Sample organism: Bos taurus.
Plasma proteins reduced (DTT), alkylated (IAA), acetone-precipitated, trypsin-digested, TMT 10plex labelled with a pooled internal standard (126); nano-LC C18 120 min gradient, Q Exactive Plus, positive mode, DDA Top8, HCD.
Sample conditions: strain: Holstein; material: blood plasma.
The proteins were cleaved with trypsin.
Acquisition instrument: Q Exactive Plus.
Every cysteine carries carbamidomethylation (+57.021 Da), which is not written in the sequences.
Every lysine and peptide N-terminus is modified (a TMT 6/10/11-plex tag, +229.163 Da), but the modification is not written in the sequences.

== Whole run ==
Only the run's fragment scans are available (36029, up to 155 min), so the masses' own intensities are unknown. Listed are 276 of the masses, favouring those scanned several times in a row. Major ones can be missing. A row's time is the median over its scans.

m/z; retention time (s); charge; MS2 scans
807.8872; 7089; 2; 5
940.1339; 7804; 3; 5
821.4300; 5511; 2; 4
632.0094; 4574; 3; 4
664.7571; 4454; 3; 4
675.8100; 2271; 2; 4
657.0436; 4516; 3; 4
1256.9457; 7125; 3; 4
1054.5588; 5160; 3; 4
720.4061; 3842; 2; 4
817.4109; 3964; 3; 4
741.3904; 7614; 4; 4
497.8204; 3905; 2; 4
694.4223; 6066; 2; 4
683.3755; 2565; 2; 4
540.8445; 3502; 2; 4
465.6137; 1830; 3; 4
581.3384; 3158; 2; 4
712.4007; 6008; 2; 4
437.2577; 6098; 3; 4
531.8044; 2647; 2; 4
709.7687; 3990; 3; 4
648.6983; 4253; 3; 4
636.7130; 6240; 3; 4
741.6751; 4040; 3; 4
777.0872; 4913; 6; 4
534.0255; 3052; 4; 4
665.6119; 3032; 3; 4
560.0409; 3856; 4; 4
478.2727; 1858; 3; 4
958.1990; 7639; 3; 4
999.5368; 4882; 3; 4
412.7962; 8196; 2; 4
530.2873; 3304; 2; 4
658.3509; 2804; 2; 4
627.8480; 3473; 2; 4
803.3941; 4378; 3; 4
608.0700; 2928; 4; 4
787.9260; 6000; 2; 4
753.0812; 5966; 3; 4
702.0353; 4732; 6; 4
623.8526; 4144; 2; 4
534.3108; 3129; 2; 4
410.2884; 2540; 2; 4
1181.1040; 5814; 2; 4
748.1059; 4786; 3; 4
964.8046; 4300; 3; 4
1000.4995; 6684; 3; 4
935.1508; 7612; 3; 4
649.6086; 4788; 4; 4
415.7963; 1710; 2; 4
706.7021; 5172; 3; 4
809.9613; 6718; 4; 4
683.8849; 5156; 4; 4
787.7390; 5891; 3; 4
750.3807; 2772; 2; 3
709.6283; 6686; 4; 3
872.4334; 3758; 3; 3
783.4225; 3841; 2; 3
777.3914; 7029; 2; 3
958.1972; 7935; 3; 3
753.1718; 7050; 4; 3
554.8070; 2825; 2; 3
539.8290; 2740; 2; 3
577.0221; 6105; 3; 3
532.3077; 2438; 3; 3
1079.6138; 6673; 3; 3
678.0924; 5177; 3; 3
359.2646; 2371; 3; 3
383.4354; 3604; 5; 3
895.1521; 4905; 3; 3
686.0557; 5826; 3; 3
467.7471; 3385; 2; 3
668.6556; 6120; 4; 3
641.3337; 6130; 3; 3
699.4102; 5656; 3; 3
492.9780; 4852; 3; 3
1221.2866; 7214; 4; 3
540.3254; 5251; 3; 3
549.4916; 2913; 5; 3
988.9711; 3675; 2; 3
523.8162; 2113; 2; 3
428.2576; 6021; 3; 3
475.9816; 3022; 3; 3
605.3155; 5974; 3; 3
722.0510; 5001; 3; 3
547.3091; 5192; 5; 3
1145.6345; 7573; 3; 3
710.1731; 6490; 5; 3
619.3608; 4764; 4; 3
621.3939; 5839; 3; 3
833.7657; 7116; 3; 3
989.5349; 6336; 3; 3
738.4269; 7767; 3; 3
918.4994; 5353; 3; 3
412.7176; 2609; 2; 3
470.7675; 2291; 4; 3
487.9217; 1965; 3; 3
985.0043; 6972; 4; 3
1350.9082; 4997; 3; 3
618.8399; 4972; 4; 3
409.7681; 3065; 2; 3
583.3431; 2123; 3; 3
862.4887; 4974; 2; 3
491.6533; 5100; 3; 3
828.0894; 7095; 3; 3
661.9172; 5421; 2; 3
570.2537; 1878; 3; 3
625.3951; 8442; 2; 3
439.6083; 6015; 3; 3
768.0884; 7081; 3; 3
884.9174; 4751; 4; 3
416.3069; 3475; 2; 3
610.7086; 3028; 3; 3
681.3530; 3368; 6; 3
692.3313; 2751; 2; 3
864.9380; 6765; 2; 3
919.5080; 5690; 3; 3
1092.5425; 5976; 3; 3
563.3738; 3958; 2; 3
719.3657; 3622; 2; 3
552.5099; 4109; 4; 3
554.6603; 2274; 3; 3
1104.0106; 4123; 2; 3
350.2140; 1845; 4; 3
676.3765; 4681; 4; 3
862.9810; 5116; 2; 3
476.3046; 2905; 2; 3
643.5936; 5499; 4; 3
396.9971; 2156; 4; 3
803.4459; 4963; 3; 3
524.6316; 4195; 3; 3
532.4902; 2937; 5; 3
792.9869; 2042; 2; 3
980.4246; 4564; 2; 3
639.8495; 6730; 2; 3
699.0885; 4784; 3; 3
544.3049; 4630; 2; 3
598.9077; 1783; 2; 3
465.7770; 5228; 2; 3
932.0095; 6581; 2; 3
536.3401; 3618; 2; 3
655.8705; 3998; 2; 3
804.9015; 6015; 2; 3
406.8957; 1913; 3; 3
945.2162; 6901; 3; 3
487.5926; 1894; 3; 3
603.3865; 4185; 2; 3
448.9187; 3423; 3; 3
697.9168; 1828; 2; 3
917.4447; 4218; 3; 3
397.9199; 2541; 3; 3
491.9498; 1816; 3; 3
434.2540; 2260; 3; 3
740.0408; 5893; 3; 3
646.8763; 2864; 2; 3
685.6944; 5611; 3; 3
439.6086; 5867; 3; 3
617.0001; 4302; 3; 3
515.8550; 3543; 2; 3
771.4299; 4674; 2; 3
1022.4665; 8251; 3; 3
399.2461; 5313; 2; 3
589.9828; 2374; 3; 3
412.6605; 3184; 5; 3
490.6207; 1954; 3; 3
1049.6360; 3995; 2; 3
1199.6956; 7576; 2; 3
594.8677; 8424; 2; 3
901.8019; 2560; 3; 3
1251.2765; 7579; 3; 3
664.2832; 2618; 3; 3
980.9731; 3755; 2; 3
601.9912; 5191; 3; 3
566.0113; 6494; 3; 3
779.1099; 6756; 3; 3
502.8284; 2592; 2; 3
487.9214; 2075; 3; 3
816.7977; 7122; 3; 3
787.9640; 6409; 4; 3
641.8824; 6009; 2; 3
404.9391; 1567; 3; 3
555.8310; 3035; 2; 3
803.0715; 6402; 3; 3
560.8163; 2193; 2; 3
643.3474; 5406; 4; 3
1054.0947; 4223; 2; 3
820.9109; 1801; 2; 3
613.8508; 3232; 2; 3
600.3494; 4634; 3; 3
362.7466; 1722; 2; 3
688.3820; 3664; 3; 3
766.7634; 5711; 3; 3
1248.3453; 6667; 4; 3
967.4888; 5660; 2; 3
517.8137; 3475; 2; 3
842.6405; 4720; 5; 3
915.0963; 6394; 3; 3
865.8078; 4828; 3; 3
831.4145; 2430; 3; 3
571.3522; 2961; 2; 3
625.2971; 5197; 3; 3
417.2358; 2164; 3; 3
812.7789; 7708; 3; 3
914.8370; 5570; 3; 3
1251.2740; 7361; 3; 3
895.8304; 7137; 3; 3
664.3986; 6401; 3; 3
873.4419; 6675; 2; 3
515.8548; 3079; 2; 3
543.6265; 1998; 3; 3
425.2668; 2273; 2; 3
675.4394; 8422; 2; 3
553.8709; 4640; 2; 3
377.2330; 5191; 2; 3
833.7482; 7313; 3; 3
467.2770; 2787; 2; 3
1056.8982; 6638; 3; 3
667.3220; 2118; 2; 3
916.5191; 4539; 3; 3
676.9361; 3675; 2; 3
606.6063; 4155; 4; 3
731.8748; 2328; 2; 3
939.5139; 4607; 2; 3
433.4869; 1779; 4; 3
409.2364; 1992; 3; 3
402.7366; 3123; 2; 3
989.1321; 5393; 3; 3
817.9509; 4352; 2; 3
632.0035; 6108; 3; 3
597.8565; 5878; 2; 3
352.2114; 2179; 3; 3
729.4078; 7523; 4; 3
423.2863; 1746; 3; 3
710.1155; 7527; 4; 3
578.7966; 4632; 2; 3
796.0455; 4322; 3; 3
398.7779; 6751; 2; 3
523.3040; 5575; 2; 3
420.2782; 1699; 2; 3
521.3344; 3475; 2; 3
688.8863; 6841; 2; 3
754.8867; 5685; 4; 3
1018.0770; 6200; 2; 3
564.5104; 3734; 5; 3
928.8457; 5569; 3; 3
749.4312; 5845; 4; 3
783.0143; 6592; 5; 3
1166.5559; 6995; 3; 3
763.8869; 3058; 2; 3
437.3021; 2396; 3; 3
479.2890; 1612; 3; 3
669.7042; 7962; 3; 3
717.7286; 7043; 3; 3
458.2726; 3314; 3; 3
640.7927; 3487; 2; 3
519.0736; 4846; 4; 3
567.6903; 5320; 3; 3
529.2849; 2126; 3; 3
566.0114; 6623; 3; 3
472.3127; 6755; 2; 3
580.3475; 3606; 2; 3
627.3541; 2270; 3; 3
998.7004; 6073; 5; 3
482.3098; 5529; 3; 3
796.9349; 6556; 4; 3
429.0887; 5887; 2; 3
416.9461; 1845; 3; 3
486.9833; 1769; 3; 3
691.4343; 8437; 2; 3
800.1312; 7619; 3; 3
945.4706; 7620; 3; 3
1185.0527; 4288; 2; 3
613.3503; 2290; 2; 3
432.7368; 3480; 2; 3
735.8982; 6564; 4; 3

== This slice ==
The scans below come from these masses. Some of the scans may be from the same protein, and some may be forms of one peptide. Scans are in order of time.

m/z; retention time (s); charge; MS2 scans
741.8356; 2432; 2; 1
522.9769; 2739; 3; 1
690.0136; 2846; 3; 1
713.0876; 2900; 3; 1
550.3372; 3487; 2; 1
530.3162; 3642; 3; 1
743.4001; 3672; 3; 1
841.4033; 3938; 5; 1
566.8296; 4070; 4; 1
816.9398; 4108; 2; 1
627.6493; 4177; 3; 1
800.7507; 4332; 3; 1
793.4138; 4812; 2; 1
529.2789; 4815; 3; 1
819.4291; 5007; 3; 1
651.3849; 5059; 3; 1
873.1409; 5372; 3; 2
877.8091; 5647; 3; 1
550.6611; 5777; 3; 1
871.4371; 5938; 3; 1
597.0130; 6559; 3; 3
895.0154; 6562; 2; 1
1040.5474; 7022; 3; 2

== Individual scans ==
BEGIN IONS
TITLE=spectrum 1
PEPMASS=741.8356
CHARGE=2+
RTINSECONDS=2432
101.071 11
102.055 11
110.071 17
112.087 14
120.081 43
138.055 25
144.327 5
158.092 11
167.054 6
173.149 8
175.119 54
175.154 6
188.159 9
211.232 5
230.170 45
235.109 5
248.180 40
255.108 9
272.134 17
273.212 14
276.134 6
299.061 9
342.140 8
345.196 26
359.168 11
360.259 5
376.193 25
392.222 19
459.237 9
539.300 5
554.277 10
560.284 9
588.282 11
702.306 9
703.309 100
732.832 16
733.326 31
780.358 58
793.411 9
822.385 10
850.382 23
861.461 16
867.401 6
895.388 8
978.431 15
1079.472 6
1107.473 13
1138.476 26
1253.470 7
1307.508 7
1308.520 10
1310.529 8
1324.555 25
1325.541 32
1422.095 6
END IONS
Likeliest peptide: DNEDFQESNR (near certain)
Assignments: y1 +R 175.119, y3 +SN 376.193, y6 +FQE 780.358, y7 +D 895.388, y9 +NE 1138.476, b1 +D 345.196, b2 +N 459.237, b3 +E 588.282, b4 +D 703.309, b5 +F 850.382, b6 +Q 978.431, b7 +E 1107.473, y1-NH3 158.092, y2-NH3 272.134, y3-NH3 359.168, a3 560.284, a5 822.385, precursor-H2O²⁺ 732.832, precursor-NH3²⁺ 733.326, int FQ 276.134, Q immonium 101.071, E immonium 102.055, R-NH3 immonium 112.087, F immonium 120.081, tag ion 230.170

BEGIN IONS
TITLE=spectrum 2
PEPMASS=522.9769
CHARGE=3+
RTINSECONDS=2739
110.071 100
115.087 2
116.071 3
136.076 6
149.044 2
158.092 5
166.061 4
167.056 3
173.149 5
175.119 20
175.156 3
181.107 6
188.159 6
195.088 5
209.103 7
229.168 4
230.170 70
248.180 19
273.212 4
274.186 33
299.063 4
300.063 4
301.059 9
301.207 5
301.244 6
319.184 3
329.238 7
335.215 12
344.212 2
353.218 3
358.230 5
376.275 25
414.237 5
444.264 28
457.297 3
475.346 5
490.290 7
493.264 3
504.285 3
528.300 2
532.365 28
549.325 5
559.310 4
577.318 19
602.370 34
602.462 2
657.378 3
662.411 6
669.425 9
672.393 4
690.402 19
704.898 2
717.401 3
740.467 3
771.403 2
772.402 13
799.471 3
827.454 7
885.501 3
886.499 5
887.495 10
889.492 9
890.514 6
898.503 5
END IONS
Likeliest peptide: PYSIHAHGVK (near certain)
Assignments: y1 +K 376.275, y2 +V 475.346, y3 +G 532.365, y4 +H 669.425, y4²⁺ 335.215, y5 +A 740.467, b2 +PY 490.290, b3 +S 577.318, b4 +I 690.402, b5 +H 827.454, b5²⁺ 414.237, b6 +A 898.503, b3-H2O 559.310, b4-H2O 672.393, a3 549.325, a4 662.411, a5 799.471, int HA-CO 181.107, int HG 195.088, int HA 209.103, H immonium 110.071, Y immonium 136.076, tag ion 230.170

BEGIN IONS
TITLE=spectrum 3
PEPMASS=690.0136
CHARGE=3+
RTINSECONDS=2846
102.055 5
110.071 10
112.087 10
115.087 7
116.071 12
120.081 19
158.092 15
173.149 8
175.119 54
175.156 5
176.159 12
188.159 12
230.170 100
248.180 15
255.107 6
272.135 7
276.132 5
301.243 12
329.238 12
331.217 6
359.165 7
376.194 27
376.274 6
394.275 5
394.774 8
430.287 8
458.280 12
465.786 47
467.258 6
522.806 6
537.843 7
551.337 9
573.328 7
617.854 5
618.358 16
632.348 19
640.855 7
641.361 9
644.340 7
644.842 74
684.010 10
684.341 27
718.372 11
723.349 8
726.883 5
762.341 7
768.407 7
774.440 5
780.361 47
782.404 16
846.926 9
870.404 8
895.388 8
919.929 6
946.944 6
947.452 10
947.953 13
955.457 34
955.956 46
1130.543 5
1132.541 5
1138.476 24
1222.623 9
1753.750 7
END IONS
Against scan 1, this peptide measures about 585.36 Da heavier. Recurring here: scan 1's y1, y3, y6, y7 and y9.
Likeliest peptide: VEKDNEDFQESNR (near certain)
Assignments: y1 +R 175.119, y3 +SN 376.194, y6 +FQE 780.361, y7 +D 895.388, y9 +NE 1138.476, y12²⁺ +EKD 870.404, b1 +V 329.238, b2 +E 458.280, b4²⁺ +KD 465.786, b5²⁺ +N 522.806, b7²⁺ +ED 644.842, b8²⁺ +F 718.372, b9²⁺ +Q 782.404, b10²⁺ +E 846.926, y1-NH3 158.092, y2-NH3 272.135, y3-NH3 359.165, a1 301.243, a2 430.287, precursor-H2O³⁺ 684.010, precursor-NH3³⁺ 684.341, int FQ 276.132, E immonium 102.055, R-NH3 immonium 112.087, F immonium 120.081, tag ion 230.170

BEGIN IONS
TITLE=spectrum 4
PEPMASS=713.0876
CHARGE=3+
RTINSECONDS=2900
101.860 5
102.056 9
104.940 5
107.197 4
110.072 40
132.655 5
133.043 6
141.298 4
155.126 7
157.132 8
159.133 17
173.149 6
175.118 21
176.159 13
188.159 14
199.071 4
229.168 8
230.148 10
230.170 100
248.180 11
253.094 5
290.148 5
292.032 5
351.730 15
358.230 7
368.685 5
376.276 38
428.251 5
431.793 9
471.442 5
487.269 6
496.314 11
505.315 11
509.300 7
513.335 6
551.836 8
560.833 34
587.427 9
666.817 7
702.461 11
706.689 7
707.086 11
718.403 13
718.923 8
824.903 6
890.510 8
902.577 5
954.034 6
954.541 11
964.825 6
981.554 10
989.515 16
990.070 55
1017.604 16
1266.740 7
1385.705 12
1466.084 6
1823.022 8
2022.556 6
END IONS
Likeliest peptide: KDSLDEEKEK (near certain)
Assignments: y1 +K 376.276, y2 +E 505.315, y3²⁺ +K 431.793, y4²⁺ +E 496.314, y5²⁺ +E 560.833, y8²⁺ +SLD 718.403, b1 +K 587.427, b2 +D 702.461, b2²⁺ 351.730, b4 +SL 902.577, b5 +D 1017.604, b5²⁺ 509.300, y5-H2O²⁺ 551.836, precursor-H2O³⁺ 707.086, E immonium 102.056, tag ion 230.170

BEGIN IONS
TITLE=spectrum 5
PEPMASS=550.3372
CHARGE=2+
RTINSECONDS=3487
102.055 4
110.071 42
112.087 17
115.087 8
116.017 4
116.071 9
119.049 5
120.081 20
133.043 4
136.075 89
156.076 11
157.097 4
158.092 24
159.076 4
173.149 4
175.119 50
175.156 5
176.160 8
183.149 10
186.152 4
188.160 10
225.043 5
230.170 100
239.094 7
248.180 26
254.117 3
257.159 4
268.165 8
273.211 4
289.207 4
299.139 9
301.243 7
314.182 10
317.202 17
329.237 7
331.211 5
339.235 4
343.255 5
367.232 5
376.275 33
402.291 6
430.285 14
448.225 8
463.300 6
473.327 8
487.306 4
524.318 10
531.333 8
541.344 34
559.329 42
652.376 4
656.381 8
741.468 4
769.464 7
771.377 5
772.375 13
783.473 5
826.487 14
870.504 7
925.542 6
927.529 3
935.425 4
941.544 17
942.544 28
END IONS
Likeliest peptide: SIEPIGVR (near certain)
Assignments: y1 +R 175.119, y3 +GV 331.211, y5 +PI 541.344, y7 +IE 783.473, b1 +S 317.202, b2 +I 430.285, b3 +E 559.329, b4 +P 656.381, b5 +I 769.464, b6 +G 826.487, y1-NH3 158.092, y2-NH3 257.159, y3-NH3 314.182, y5-NH3 524.318, y6-H2O 652.376, a1 289.207, a2 402.291, a3 531.333, a5 741.468, int PIG 268.165, int PIGV 367.232, E immonium 102.055, R-NH3 immonium 112.087, tag ion 230.170

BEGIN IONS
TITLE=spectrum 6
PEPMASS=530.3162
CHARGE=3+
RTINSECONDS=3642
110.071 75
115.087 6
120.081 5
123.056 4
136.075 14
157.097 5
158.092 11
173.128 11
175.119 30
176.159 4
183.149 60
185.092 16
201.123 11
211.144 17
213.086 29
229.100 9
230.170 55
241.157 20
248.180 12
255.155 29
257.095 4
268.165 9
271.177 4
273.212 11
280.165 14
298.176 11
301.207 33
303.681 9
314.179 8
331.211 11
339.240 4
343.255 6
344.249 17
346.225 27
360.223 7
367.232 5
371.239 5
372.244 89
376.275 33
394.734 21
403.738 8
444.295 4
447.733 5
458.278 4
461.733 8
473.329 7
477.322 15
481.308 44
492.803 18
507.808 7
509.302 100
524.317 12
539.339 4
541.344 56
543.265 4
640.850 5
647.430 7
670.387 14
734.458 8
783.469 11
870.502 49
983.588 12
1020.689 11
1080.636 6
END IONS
Compared with scan 5, this peptide measures about 489.27 Da heavier. The peaks in common include that scan's y1, y3, y5 and y7.
Likeliest peptide: AAHPLSIEPIGVR (near certain)
Assignments: y1 +R 175.119, y3 +GV 331.211, y4 +I 444.295, y5 +P 541.344, y5²⁺ 271.177, y6 +E 670.387, y7 +I 783.469, y8 +S 870.502, y9 +L 983.588, y10 +P 1080.636, b1 +A 301.207, b2 +A 372.244, b3 +H 509.302, b3²⁺ 255.155, b4²⁺ +P 303.681, b5²⁺ +L 360.223, b6²⁺ +S 403.738, y1-NH3 158.092, y3-NH3 314.179, b6-H2O²⁺ 394.734, a1 273.212, a2 344.249, a3 481.308, precursor-H2O³⁺ 524.317, int GV 157.097, int LS-CO 173.128, int PL-CO 183.149, int LS 201.123, int PL 211.144, int PIG 268.165, int PLS-H2O 280.165, int PLS 298.176, int PIGV 367.232, H immonium 110.071, tag ion 230.170

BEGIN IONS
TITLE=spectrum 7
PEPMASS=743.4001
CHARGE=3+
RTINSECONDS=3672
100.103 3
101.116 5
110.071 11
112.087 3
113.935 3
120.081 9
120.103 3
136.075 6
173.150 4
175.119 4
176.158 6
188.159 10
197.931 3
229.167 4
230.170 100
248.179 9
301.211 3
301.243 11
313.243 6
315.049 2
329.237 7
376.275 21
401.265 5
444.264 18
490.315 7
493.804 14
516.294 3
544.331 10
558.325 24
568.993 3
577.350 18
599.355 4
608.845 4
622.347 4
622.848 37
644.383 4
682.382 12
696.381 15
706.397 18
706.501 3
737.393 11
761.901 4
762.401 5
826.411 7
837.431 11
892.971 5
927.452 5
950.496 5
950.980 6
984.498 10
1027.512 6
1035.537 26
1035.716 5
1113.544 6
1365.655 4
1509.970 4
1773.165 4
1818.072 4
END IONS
Likeliest peptide: VDKANEEFMESNK (near certain)
Assignments: y1 +K 376.275, y2 +N 490.315, y3 +S 577.350, y4 +E 706.397, y5 +M 837.431, y6 +F 984.498, y7 +E 1113.544, y11²⁺ 892.971, b1 +V 329.237, b2 +D 444.264, b3²⁺ +K 401.265, b5²⁺ +AN 493.804, b6²⁺ +E 558.325, b7²⁺ +E 622.848, b8²⁺ +F 696.381, b9²⁺ +M 761.901, a1 301.243, precursor-H2O³⁺ 737.393, int DKA 544.331, F immonium 120.081, tag ion 230.170, b9²⁺ M+1 762.401

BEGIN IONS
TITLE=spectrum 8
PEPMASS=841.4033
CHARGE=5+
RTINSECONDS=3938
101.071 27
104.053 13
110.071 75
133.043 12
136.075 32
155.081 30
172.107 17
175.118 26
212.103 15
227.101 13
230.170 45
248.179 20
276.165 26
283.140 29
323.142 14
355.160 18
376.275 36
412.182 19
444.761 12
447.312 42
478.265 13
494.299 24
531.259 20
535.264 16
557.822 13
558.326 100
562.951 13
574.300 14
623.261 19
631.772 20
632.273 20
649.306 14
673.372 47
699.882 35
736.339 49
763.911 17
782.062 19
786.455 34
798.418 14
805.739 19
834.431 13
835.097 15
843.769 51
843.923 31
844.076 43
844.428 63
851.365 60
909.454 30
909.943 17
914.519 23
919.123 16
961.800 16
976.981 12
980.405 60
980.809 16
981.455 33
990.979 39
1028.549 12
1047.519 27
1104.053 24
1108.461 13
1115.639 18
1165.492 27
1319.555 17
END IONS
Likeliest peptide: ADDKVQPGEQCMYILHANPEQGPGQEDSNCVTR with an M+1 precursor (very likely)
Assignments: y1 +R 175.118, y2 +T 276.165, y4 +CV 535.264, y5 +N 649.306, y6 +S 736.339, y7 +D 851.365, y8 +E 980.405, y9 +Q 1108.461, y10 +G 1165.492, y11²⁺ +P 631.772, y12 +G 1319.555, b3 +ADD 531.259, b4²⁺ +K 444.761, b5²⁺ +V 494.299, b6 +Q 1115.639, b6²⁺ 558.326, b9²⁺ +PGE 699.882, b10²⁺ +Q 763.911, b11²⁺ +C 843.923, b12²⁺ +M 909.454, b13²⁺ +Y 990.979, b14²⁺ +I 1047.519, b15²⁺ +L 1104.053, b16³⁺ +H 782.062, b17³⁺ +A 805.739, b20³⁺ +NPE 919.123, b21³⁺ +Q 961.800, b22³⁺ +G 980.809, y5-NH3 632.273, y11-NH3²⁺ 623.261, int PG 155.081, int NP 212.103, int PE 227.101, int QPG 283.140, int HAN 323.142, int PEQ 355.160, int QPGE 412.182, Q immonium 101.071, M immonium 104.053, H immonium 110.071, C(cam) immonium 133.043, Y immonium 136.075, tag ion 230.170, b11²⁺ M+1 844.428

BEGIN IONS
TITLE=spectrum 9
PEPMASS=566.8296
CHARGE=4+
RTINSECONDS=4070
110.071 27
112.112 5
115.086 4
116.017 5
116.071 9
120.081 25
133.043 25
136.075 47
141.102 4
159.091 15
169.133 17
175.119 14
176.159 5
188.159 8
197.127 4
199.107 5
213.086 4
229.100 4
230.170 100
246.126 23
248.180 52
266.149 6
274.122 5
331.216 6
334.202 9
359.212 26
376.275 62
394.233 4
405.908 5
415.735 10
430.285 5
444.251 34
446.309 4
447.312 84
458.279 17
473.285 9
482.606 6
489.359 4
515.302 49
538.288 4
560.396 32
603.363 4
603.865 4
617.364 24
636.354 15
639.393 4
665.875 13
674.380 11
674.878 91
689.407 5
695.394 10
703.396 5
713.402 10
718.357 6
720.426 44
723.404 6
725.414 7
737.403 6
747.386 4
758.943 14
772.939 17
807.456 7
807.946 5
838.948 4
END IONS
Likeliest peptide: EVGPTYKDPVCLAK (near certain)
Assignments: y1 +K 376.275, y2 +A 447.312, y3 +L 560.396, y4 +C 720.426, b1 +E 359.212, b2 +V 458.279, b3 +G 515.302, b5 +PT 713.402, b7²⁺ +YK 617.364, b8²⁺ +D 674.878, b9²⁺ +P 723.404, b10²⁺ +V 772.939, y4-NH3 703.396, b5-H2O 695.394, b8-H2O²⁺ 665.875, a1 331.216, a2 430.285, int PV-CO 169.133, int PV 197.127, int PT 199.107, int DP 213.086, int CL-CO 246.126, int CL 274.122, int YKD 636.354, int TYKD 737.403, C(cam) immonium 133.043, Y immonium 136.075, tag ion 230.170

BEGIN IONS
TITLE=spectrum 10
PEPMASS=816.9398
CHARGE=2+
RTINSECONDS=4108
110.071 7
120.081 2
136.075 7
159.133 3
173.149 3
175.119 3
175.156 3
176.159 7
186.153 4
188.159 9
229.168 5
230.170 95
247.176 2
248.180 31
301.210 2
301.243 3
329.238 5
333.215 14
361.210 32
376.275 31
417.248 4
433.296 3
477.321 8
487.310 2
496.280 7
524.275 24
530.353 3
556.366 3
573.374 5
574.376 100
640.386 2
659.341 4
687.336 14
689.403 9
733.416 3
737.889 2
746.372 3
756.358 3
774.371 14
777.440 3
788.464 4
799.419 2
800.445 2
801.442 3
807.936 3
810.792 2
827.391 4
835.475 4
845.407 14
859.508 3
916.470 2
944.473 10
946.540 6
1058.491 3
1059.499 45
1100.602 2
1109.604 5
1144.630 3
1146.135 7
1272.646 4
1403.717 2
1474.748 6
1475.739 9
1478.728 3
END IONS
Likeliest peptide: MYYSAVDPTK (near certain)
Assignments: y1 +K 376.275, y2 +T 477.321, y3 +P 574.376, y4 +D 689.403, y5 +V 788.464, y6 +A 859.508, y7 +S 946.540, y8 +Y 1109.604, b1 +M 361.210, b2 +Y 524.275, b3 +Y 687.336, b4 +S 774.371, b5 +A 845.407, b6 +V 944.473, b7 +D 1059.499, y3-H2O 556.366, b4-H2O 756.358, b5-H2O 827.391, a1 333.215, a2 496.280, a3 659.341, a4 746.372, precursor-H2O²⁺ 807.936, Y immonium 136.075, tag ion 230.170

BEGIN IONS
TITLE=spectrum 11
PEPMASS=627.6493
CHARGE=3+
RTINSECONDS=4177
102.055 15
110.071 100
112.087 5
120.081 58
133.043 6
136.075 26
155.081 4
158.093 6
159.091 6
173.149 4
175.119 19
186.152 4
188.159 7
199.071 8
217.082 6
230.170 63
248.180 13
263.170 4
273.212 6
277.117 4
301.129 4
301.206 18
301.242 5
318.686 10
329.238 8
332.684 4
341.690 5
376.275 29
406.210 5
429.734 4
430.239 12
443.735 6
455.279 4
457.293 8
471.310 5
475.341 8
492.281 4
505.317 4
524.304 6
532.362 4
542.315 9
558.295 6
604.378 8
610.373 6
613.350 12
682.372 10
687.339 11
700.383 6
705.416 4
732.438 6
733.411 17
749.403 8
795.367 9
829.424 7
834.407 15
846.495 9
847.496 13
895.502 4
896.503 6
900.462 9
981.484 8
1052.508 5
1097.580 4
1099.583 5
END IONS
Likeliest peptide: APGSASEAFFEQGPTR (near certain)
Assignments: y1 +R 175.119, y4 +GPT 430.239, y5 +Q 558.295, y6 +E 687.339, y7 +F 834.407, y8 +F 981.484, y9 +A 1052.508, b1 +A 301.206, b3 +PG 455.279, b4 +S 542.315, b5 +A 613.350, b6 +S 700.383, b7 +E 829.424, b8 +A 900.462, y1-NH3 158.093, b4-H2O 524.304, b6-H2O 682.372, a1 273.212, E immonium 102.055, R-NH3 immonium 112.087, F immonium 120.081, tag ion 230.170

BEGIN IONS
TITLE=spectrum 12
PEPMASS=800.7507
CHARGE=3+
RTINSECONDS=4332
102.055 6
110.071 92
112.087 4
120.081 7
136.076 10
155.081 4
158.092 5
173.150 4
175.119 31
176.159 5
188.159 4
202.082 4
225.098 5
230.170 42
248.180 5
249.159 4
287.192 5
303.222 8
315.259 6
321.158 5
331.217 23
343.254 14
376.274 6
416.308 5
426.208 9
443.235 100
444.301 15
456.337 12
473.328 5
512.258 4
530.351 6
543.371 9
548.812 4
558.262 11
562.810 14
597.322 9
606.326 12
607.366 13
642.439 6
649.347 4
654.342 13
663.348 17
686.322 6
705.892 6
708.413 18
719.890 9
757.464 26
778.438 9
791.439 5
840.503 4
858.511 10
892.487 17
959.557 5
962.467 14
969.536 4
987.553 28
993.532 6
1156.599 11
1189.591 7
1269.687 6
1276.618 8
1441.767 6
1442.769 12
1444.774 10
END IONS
Likeliest peptide: LISVDTEHSNIYLQN(deam)GPNR (near certain)
Assignments: y1 +R 175.119, y4 +GPN 443.235, y5 +N(deam) 558.262, y6 +Q 686.322, y8 +YL 962.467, y10 +NI 1189.591, y11 +S 1276.618, b1 +L 343.254, b2 +I 456.337, b3 +S 543.371, b4 +V 642.439, b5 +D 757.464, b6 +T 858.511, b7 +E 987.553, b8²⁺ +H 562.810, b9²⁺ +S 606.326, b10²⁺ +N 663.348, b11²⁺ +I 719.890, y1-NH3 158.092, y4-NH3 426.208, b6-H2O 840.503, b7-H2O 969.536, b9-H2O²⁺ 597.322, b10-H2O²⁺ 654.342, a1 315.259, a7 959.557, int GP 155.081, int SN 202.082, int HS 225.098, E immonium 102.055, H immonium 110.071, R-NH3 immonium 112.087, Y immonium 136.076, tag ion 230.170

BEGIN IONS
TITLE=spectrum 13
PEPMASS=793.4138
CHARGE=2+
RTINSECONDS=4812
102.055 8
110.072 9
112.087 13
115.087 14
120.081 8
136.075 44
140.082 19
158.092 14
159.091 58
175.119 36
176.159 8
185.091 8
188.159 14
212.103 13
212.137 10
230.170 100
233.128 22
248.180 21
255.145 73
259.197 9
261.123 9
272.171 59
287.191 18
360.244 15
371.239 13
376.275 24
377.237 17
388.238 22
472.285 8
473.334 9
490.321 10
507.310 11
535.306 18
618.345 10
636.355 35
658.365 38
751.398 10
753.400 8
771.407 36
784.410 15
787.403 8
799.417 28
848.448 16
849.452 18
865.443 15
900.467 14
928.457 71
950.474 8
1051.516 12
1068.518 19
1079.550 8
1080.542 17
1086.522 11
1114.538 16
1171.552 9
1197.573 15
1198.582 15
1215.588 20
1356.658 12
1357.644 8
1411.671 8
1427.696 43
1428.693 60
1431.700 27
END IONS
Likeliest peptide: GTFTYEWTVPR (near certain)
Assignments: y1 +R 175.119, y2 +P 272.171, y3 +V 371.239, y4 +T 472.285, y5 +W 658.365, y6 +E 787.403, y7 +Y 950.474, y8 +T 1051.516, y9 +F 1198.582, b1 +G 287.191, b2 +T 388.238, b3 +F 535.306, b4 +T 636.355, b5 +Y 799.417, b6 +E 928.457, b7 +W 1114.538, b8 +T 1215.588, y1-NH3 158.092, y2-NH3 255.145, b4-H2O 618.345, b8-H2O 1197.573, a1 259.197, a2 360.244, a3 507.310, a6 900.467, precursor-H2O²⁺ 784.410, E immonium 102.055, R-NH3 immonium 112.087, F immonium 120.081, Y immonium 136.075, W immonium 159.091, tag ion 230.170

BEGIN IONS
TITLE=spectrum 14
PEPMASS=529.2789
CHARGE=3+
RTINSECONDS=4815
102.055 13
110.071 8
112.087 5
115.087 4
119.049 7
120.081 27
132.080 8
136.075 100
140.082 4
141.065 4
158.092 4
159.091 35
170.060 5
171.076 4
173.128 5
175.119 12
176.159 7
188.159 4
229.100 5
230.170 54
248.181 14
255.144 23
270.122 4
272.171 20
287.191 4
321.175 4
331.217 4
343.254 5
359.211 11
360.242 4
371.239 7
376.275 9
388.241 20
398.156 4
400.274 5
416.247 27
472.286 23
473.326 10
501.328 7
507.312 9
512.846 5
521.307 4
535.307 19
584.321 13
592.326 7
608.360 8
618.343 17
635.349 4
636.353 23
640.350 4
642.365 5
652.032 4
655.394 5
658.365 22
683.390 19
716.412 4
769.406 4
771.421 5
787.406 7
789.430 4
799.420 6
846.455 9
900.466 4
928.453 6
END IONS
The same neutral mass as scan 13, at another charge and at about the same time. The peaks in common include scan 13's b5, b6, y1, y2, y3, y4, y5 and y6.
Likeliest peptide: GTFTYEWTVPR (near certain)
Assignments: y1 +R 175.119, y2 +P 272.171, y3 +V 371.239, y4 +T 472.286, y5 +W 658.365, y6 +E 787.406, b1 +G 287.191, b2 +T 388.241, b3 +F 535.307, b4 +T 636.353, b5 +Y 799.420, b6 +E 928.453, y1-NH3 158.092, y2-NH3 255.144, y5-H2O 640.350, y5-NH3²⁺ 321.175, b4-H2O 618.343, a2 360.242, a3 507.312, a4 608.360, a5 771.421, a6 900.466, E immonium 102.055, R-NH3 immonium 112.087, F immonium 120.081, Y immonium 136.075, W immonium 159.091, tag ion 230.170

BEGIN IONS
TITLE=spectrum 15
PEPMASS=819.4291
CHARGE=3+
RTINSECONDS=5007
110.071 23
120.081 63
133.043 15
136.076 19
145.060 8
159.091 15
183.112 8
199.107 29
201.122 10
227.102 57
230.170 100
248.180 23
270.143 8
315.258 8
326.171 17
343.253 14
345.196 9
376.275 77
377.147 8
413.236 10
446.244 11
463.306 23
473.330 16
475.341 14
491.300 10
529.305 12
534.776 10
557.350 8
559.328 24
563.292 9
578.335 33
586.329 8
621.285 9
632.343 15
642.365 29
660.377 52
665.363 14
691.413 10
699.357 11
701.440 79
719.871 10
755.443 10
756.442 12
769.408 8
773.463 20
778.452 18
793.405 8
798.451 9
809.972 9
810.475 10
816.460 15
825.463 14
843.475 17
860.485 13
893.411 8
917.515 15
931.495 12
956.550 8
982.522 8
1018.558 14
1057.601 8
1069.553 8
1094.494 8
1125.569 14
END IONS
Likeliest peptide: DTITVFPASMHDAFM(ox)VAK with an M+1 precursor (long shot); else DTITVFPASM(ox)HDAFMVAK with an M+1 precursor (long shot)
The fragments leave the site open.
Assignments for the first candidate: y1 +K 376.275, b1 +D 345.196, b2 +T 446.244, b3 +I 559.328, b4 +T 660.377, b4-H2O 642.365, H immonium 110.071, F immonium 120.081, tag ion 230.170

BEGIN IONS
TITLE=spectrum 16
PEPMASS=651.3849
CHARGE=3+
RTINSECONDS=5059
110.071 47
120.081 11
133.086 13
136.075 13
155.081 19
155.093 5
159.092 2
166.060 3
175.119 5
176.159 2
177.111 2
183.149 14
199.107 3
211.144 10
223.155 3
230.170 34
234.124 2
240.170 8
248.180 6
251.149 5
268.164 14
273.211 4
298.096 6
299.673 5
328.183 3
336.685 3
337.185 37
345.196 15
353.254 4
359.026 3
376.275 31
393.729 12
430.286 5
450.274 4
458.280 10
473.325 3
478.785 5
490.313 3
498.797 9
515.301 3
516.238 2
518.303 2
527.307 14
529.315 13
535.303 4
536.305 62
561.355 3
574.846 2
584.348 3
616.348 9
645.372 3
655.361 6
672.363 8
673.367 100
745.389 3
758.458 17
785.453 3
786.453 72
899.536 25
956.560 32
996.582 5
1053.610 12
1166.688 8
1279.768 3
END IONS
Likeliest peptide: DIASGLIGPLIHCK (near certain)
Assignments: y1 +K 376.275, y2 +C 536.305, y3²⁺ +H 337.185, y4²⁺ +I 393.729, y5²⁺ +L 450.274, y6 +P 996.582, y6²⁺ 498.797, y7²⁺ +G 527.307, b1 +D 345.196, b2 +I 458.280, b3 +A 529.315, b4 +S 616.348, b5 +G 673.367, b6 +L 786.453, b7 +I 899.536, b8 +G 956.560, b9 +P 1053.610, b10 +L 1166.688, b11 +I 1279.768, b5-H2O 655.361, a2 430.286, a5 645.372, a6 758.458, int GP 155.081, int PL-CO 183.149, int PL 211.144, int IH-CO 223.155, int IH 251.149, int IGP 268.164, int HC 298.096, H immonium 110.071, tag ion 230.170

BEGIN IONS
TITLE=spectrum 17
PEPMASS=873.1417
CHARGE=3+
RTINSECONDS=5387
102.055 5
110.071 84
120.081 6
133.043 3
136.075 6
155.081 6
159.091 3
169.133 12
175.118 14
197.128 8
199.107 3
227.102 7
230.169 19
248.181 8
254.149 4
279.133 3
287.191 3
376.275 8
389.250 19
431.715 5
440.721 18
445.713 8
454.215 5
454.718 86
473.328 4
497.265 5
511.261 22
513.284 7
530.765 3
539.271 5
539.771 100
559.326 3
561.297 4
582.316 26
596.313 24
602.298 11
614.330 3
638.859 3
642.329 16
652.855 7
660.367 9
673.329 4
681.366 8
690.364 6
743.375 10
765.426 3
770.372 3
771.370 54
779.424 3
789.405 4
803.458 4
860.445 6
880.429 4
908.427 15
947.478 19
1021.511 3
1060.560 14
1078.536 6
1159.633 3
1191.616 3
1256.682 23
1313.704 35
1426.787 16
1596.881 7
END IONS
Likeliest peptide: GPEEEHLGILGPVISAEVGDTIR (near certain)
Assignments: y1 +R 175.118, y3 +TI 389.250, y5 +GD 561.297, y6 +V 660.367, y7 +E 789.405, y8 +A 860.445, y9 +S 947.478, y10 +I 1060.560, y11 +V 1159.633, y12 +P 1256.682, y13 +G 1313.704, y14 +L 1426.787, y16 +GI 1596.881, b1 +G 287.191, b3 +PE 513.284, b4 +E 642.329, b5 +E 771.370, b6 +H 908.427, b6²⁺ 454.718, b7 +L 1021.511, b7²⁺ 511.261, b8 +G 1078.536, b8²⁺ 539.771, b9 +I 1191.616, b9²⁺ 596.313, b10²⁺ +L 652.855, b11²⁺ +G 681.366, b13²⁺ +PV 779.424, b6-H2O²⁺ 445.713, b8-H2O²⁺ 530.765, a4 614.330, a5 743.375, a6 880.429, int GP 155.081, int PV-CO 169.133, int PV 197.128, int PE-CO 199.107, int PE 227.102, int GPV 254.149, E immonium 102.055, H immonium 110.071, tag ion 230.169

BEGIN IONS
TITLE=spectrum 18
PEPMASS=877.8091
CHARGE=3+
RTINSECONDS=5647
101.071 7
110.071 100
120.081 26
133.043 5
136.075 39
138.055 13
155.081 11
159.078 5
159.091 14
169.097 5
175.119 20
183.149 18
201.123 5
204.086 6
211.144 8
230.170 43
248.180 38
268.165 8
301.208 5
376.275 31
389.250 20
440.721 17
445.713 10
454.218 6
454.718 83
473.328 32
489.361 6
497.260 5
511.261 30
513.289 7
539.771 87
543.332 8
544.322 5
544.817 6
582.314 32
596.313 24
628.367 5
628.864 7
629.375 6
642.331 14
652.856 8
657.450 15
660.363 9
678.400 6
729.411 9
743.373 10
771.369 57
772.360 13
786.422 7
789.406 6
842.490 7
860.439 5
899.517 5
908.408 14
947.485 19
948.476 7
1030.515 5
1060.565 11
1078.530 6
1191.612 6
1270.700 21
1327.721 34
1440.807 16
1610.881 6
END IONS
Likeliest peptide: no reliable match

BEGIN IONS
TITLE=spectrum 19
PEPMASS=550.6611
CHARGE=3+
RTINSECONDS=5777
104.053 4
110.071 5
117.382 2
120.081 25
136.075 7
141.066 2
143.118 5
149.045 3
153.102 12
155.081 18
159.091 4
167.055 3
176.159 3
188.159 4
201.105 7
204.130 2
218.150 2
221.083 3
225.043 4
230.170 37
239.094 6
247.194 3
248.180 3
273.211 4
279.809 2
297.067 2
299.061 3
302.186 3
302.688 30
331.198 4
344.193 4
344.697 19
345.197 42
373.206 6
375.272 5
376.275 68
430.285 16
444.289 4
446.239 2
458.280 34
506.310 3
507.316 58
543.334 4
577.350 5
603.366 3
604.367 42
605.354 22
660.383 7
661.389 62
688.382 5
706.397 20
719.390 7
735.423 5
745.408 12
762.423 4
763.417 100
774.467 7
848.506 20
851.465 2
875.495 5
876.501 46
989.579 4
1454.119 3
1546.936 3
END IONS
Likeliest peptide: DIFTGLIGPMK (near certain)
Assignments: y1 +K 376.275, y2 +M 507.316, y3 +P 604.367, y3²⁺ 302.688, y4 +G 661.389, y4²⁺ 331.198, y5 +I 774.467, b1 +D 345.197, b2 +I 458.280, b3 +F 605.354, b4 +T 706.397, b5 +G 763.417, b6 +L 876.501, b7 +I 989.579, b4-H2O 688.382, b5-H2O 745.408, a2 430.285, a3 577.350, a5 735.423, a6 848.506, int GP 155.081, M immonium 104.053, F immonium 120.081, tag ion 230.170

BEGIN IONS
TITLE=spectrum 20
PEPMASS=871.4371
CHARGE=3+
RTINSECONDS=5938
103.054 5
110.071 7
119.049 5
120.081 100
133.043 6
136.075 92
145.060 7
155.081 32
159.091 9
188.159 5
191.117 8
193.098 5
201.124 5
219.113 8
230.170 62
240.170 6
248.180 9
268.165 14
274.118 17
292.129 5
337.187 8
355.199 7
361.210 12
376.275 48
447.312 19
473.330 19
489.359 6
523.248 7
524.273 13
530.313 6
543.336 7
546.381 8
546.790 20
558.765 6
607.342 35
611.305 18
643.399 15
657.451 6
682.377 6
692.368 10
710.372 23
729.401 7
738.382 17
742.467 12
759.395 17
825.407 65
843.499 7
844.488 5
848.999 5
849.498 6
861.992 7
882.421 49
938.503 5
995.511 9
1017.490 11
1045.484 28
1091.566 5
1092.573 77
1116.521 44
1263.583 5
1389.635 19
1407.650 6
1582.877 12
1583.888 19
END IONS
Likeliest peptide: MYSVN(deam)GYAFGSLPGLSMCAK (very likely)
Assignments: y1 +K 376.275, y2 +A 447.312, y3 +C 607.342, y4 +M 738.382, y6 +LS 938.503, y7 +G 995.511, y8 +P 1092.573, y8²⁺ 546.790, b1 +M 361.210, b2 +Y 524.273, b3 +S 611.305, b4 +V 710.372, b5 +N(deam) 825.407, b6 +G 882.421, b7 +Y 1045.484, b8 +A 1116.521, b9 +F 1263.583, b11 +GS 1407.650, b4-H2O 692.368, b11-H2O 1389.635, a4 682.377, a7 1017.490, int GS 145.060, int PG 155.081, int AF-CO 191.117, int SL 201.124, int AF 219.113, int LPG 268.165, int GYA 292.129, int GSLP 355.199, F immonium 120.081, C(cam) immonium 133.043, Y immonium 136.075, tag ion 230.170

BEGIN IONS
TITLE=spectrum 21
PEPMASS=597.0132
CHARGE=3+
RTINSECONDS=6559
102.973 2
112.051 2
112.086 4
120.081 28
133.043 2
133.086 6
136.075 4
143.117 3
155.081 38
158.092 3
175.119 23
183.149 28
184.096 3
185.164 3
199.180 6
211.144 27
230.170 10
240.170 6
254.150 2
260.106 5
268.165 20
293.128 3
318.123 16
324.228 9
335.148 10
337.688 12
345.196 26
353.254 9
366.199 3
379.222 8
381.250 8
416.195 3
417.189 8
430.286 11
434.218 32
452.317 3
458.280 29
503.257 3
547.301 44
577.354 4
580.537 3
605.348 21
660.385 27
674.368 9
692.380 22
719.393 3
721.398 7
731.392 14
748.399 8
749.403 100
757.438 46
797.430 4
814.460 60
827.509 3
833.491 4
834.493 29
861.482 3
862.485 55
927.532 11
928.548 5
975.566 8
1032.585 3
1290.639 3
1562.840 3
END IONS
Likeliest peptide: DLFSGLIGPLIVCR (near certain)
Assignments: y1 +R 175.119, y2 +C 335.148, y3 +V 434.218, y4 +I 547.301, y5 +L 660.385, y6 +P 757.438, y6²⁺ 379.222, y7 +G 814.460, b1 +D 345.196, b2 +L 458.280, b3 +F 605.348, b4 +S 692.380, b5 +G 749.403, b6 +L 862.485, b7 +I 975.566, b8 +G 1032.585, y1-NH3 158.092, y2-NH3 318.123, y3-NH3 417.189, y7-NH3 797.430, b4-H2O 674.368, b5-H2O 731.392, a2 430.286, a3 577.354, a6 834.493, int GP 155.081, int PL-CO 183.149, int PL 211.144, int VC 260.106, int IGP 268.165, int PLI 324.228, int LIGP 381.250, R-NH3 immonium 112.086, F immonium 120.081, C(cam) immonium 133.043, tag ion 230.170

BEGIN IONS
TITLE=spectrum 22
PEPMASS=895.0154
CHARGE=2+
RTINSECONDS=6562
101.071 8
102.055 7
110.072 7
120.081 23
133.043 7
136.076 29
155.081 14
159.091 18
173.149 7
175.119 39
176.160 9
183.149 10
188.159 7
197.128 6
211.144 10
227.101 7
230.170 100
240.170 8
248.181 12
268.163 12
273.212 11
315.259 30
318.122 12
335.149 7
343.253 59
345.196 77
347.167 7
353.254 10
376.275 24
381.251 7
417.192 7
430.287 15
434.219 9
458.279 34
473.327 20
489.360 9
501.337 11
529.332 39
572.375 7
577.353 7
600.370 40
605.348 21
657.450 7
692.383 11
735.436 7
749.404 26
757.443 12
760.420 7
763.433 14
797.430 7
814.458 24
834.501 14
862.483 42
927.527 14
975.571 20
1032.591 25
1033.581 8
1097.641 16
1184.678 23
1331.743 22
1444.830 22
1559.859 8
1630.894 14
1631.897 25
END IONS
The same neutral mass as scan 21, at another charge and at about the same time. The peaks in common include scan 21's b6, b7, b8, y1, y2, y3, y6 and y7.
Likeliest peptide: DLFSGLIGPLIVCR (near certain)
Assignments: y1 +R 175.119, y2 +C 335.149, y3 +V 434.219, y6 +PLI 757.443, y7 +G 814.458, y10 +GLI 1097.641, y11 +S 1184.678, y12 +F 1331.743, y13 +L 1444.830, b1 +D 345.196, b2 +L 458.279, b3 +F 605.348, b4 +S 692.383, b5 +G 749.404, b6 +L 862.483, b7 +I 975.571, b8 +G 1032.591, y2-NH3 318.122, y3-NH3 417.192, y7-NH3 797.430, a2 430.287, a3 577.353, int GP 155.081, int PL-CO 183.149, int PL 211.144, int IGP 268.163, int LIGP 381.251, F immonium 120.081, C(cam) immonium 133.043, tag ion 230.170

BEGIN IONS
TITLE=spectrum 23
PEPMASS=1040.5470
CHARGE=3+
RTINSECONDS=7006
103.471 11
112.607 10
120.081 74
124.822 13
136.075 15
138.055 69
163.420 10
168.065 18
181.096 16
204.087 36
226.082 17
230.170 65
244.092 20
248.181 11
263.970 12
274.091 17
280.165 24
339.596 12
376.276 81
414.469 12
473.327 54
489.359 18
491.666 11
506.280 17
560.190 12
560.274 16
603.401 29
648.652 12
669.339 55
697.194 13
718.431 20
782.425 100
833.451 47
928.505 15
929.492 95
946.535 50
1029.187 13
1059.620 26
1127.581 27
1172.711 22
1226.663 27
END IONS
Likeliest peptide: EFYLFPTVFDENESLLLDDNIK (near certain)
Assignments: y1 +K 376.276, y2 +I 489.359, y3 +N 603.401, y4 +D 718.431, y5 +D 833.451, y6 +L 946.535, y7 +L 1059.620, y8 +L 1172.711, b2 +EF 506.280, b3 +Y 669.339, b4 +L 782.425, b5 +F 929.492, b7 +PT 1127.581, b8 +V 1226.663, int EN-H2O 226.082, int EN 244.092, int PTVFD 560.274, F immonium 120.081, Y immonium 136.075, tag ion 230.170

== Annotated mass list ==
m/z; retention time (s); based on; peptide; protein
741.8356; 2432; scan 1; DNEDFQESNR; ferroxidase (A0A3Q1NJB1)
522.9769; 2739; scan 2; PYSIHAHGVK; ferroxidase (A0A3Q1NJB1)
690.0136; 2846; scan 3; VEKDNEDFQESNR; ferroxidase (A0A3Q1NJB1)
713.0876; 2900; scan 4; KDSLDEEKEK; ferroxidase (A0A3Q1NJB1)
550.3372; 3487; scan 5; SIEPIGVR; ferroxidase (A0A3Q1NJB1)
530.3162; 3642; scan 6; AAHPLSIEPIGVR; ferroxidase (A0A3Q1NJB1)
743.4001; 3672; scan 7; VDKANEEFMESNK; ferroxidase (A0A3Q1NJB1)
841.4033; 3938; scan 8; ADDKVQPGEQCMYILHANPEQGPGQEDSNCVTR with an M+1 precursor; ferroxidase (A0A3Q1NJB1)
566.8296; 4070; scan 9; EVGPTYKDPVCLAK; ferroxidase (A0A3Q1NJB1)
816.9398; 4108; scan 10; MYYSAVDPTK; ferroxidase (A0A3Q1NJB1)
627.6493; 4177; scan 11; APGSASEAFFEQGPTR; ferroxidase (A0A3Q1NJB1)
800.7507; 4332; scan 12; LISVDTEHSNIYLQN(deam)GPNR; ferroxidase (A0A3Q1NJB1)
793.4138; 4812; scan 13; GTFTYEWTVPR; ferroxidase (A0A3Q1NJB1)
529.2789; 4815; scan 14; GTFTYEWTVPR; ferroxidase (A0A3Q1NJB1)
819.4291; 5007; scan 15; DTITVFPASMHDAFM(ox)VAK with an M+1 precursor (only a guess); a variant or close relative of ferroxidase (A0A3Q1NJB1), if the peptide is right
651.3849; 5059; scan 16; DIASGLIGPLIHCK; ferroxidase (A0A3Q1NJB1)
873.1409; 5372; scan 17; GPEEEHLGILGPVISAEVGDTIR; ferroxidase (A0A3Q1NJB1)
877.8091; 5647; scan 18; no label; -
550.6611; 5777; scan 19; DIFTGLIGPMK; ferroxidase (A0A3Q1NJB1)
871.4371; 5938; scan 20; MYSVN(deam)GYAFGSLPGLSMCAK; ferroxidase (A0A3Q1NJB1)
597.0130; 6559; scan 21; DLFSGLIGPLIVCR; ferroxidase (A0A3Q1NJB1)
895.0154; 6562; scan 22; DLFSGLIGPLIVCR; ferroxidase (A0A3Q1NJB1)
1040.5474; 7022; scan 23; EFYLFPTVFDENESLLLDDNIK; ferroxidase (A0A3Q1NJB1)

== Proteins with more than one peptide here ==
- Scans 1, 2, 3, 4, 5, 6, 7, 8, 9, 10, 11, 12, 13, 14, 16, 17, 19, 20, 21, 22 and 23: 19 peptides of ferroxidase (CP, A0A3Q1NJB1). These scans cover residues 44-62, 145-177, 188-211, 246-278, 399-414, 439-461, 468-480, 508-553, 572-593, 826-835, 883-896 and 940-952 of its 1060 residues. Scan 15 may belong here too.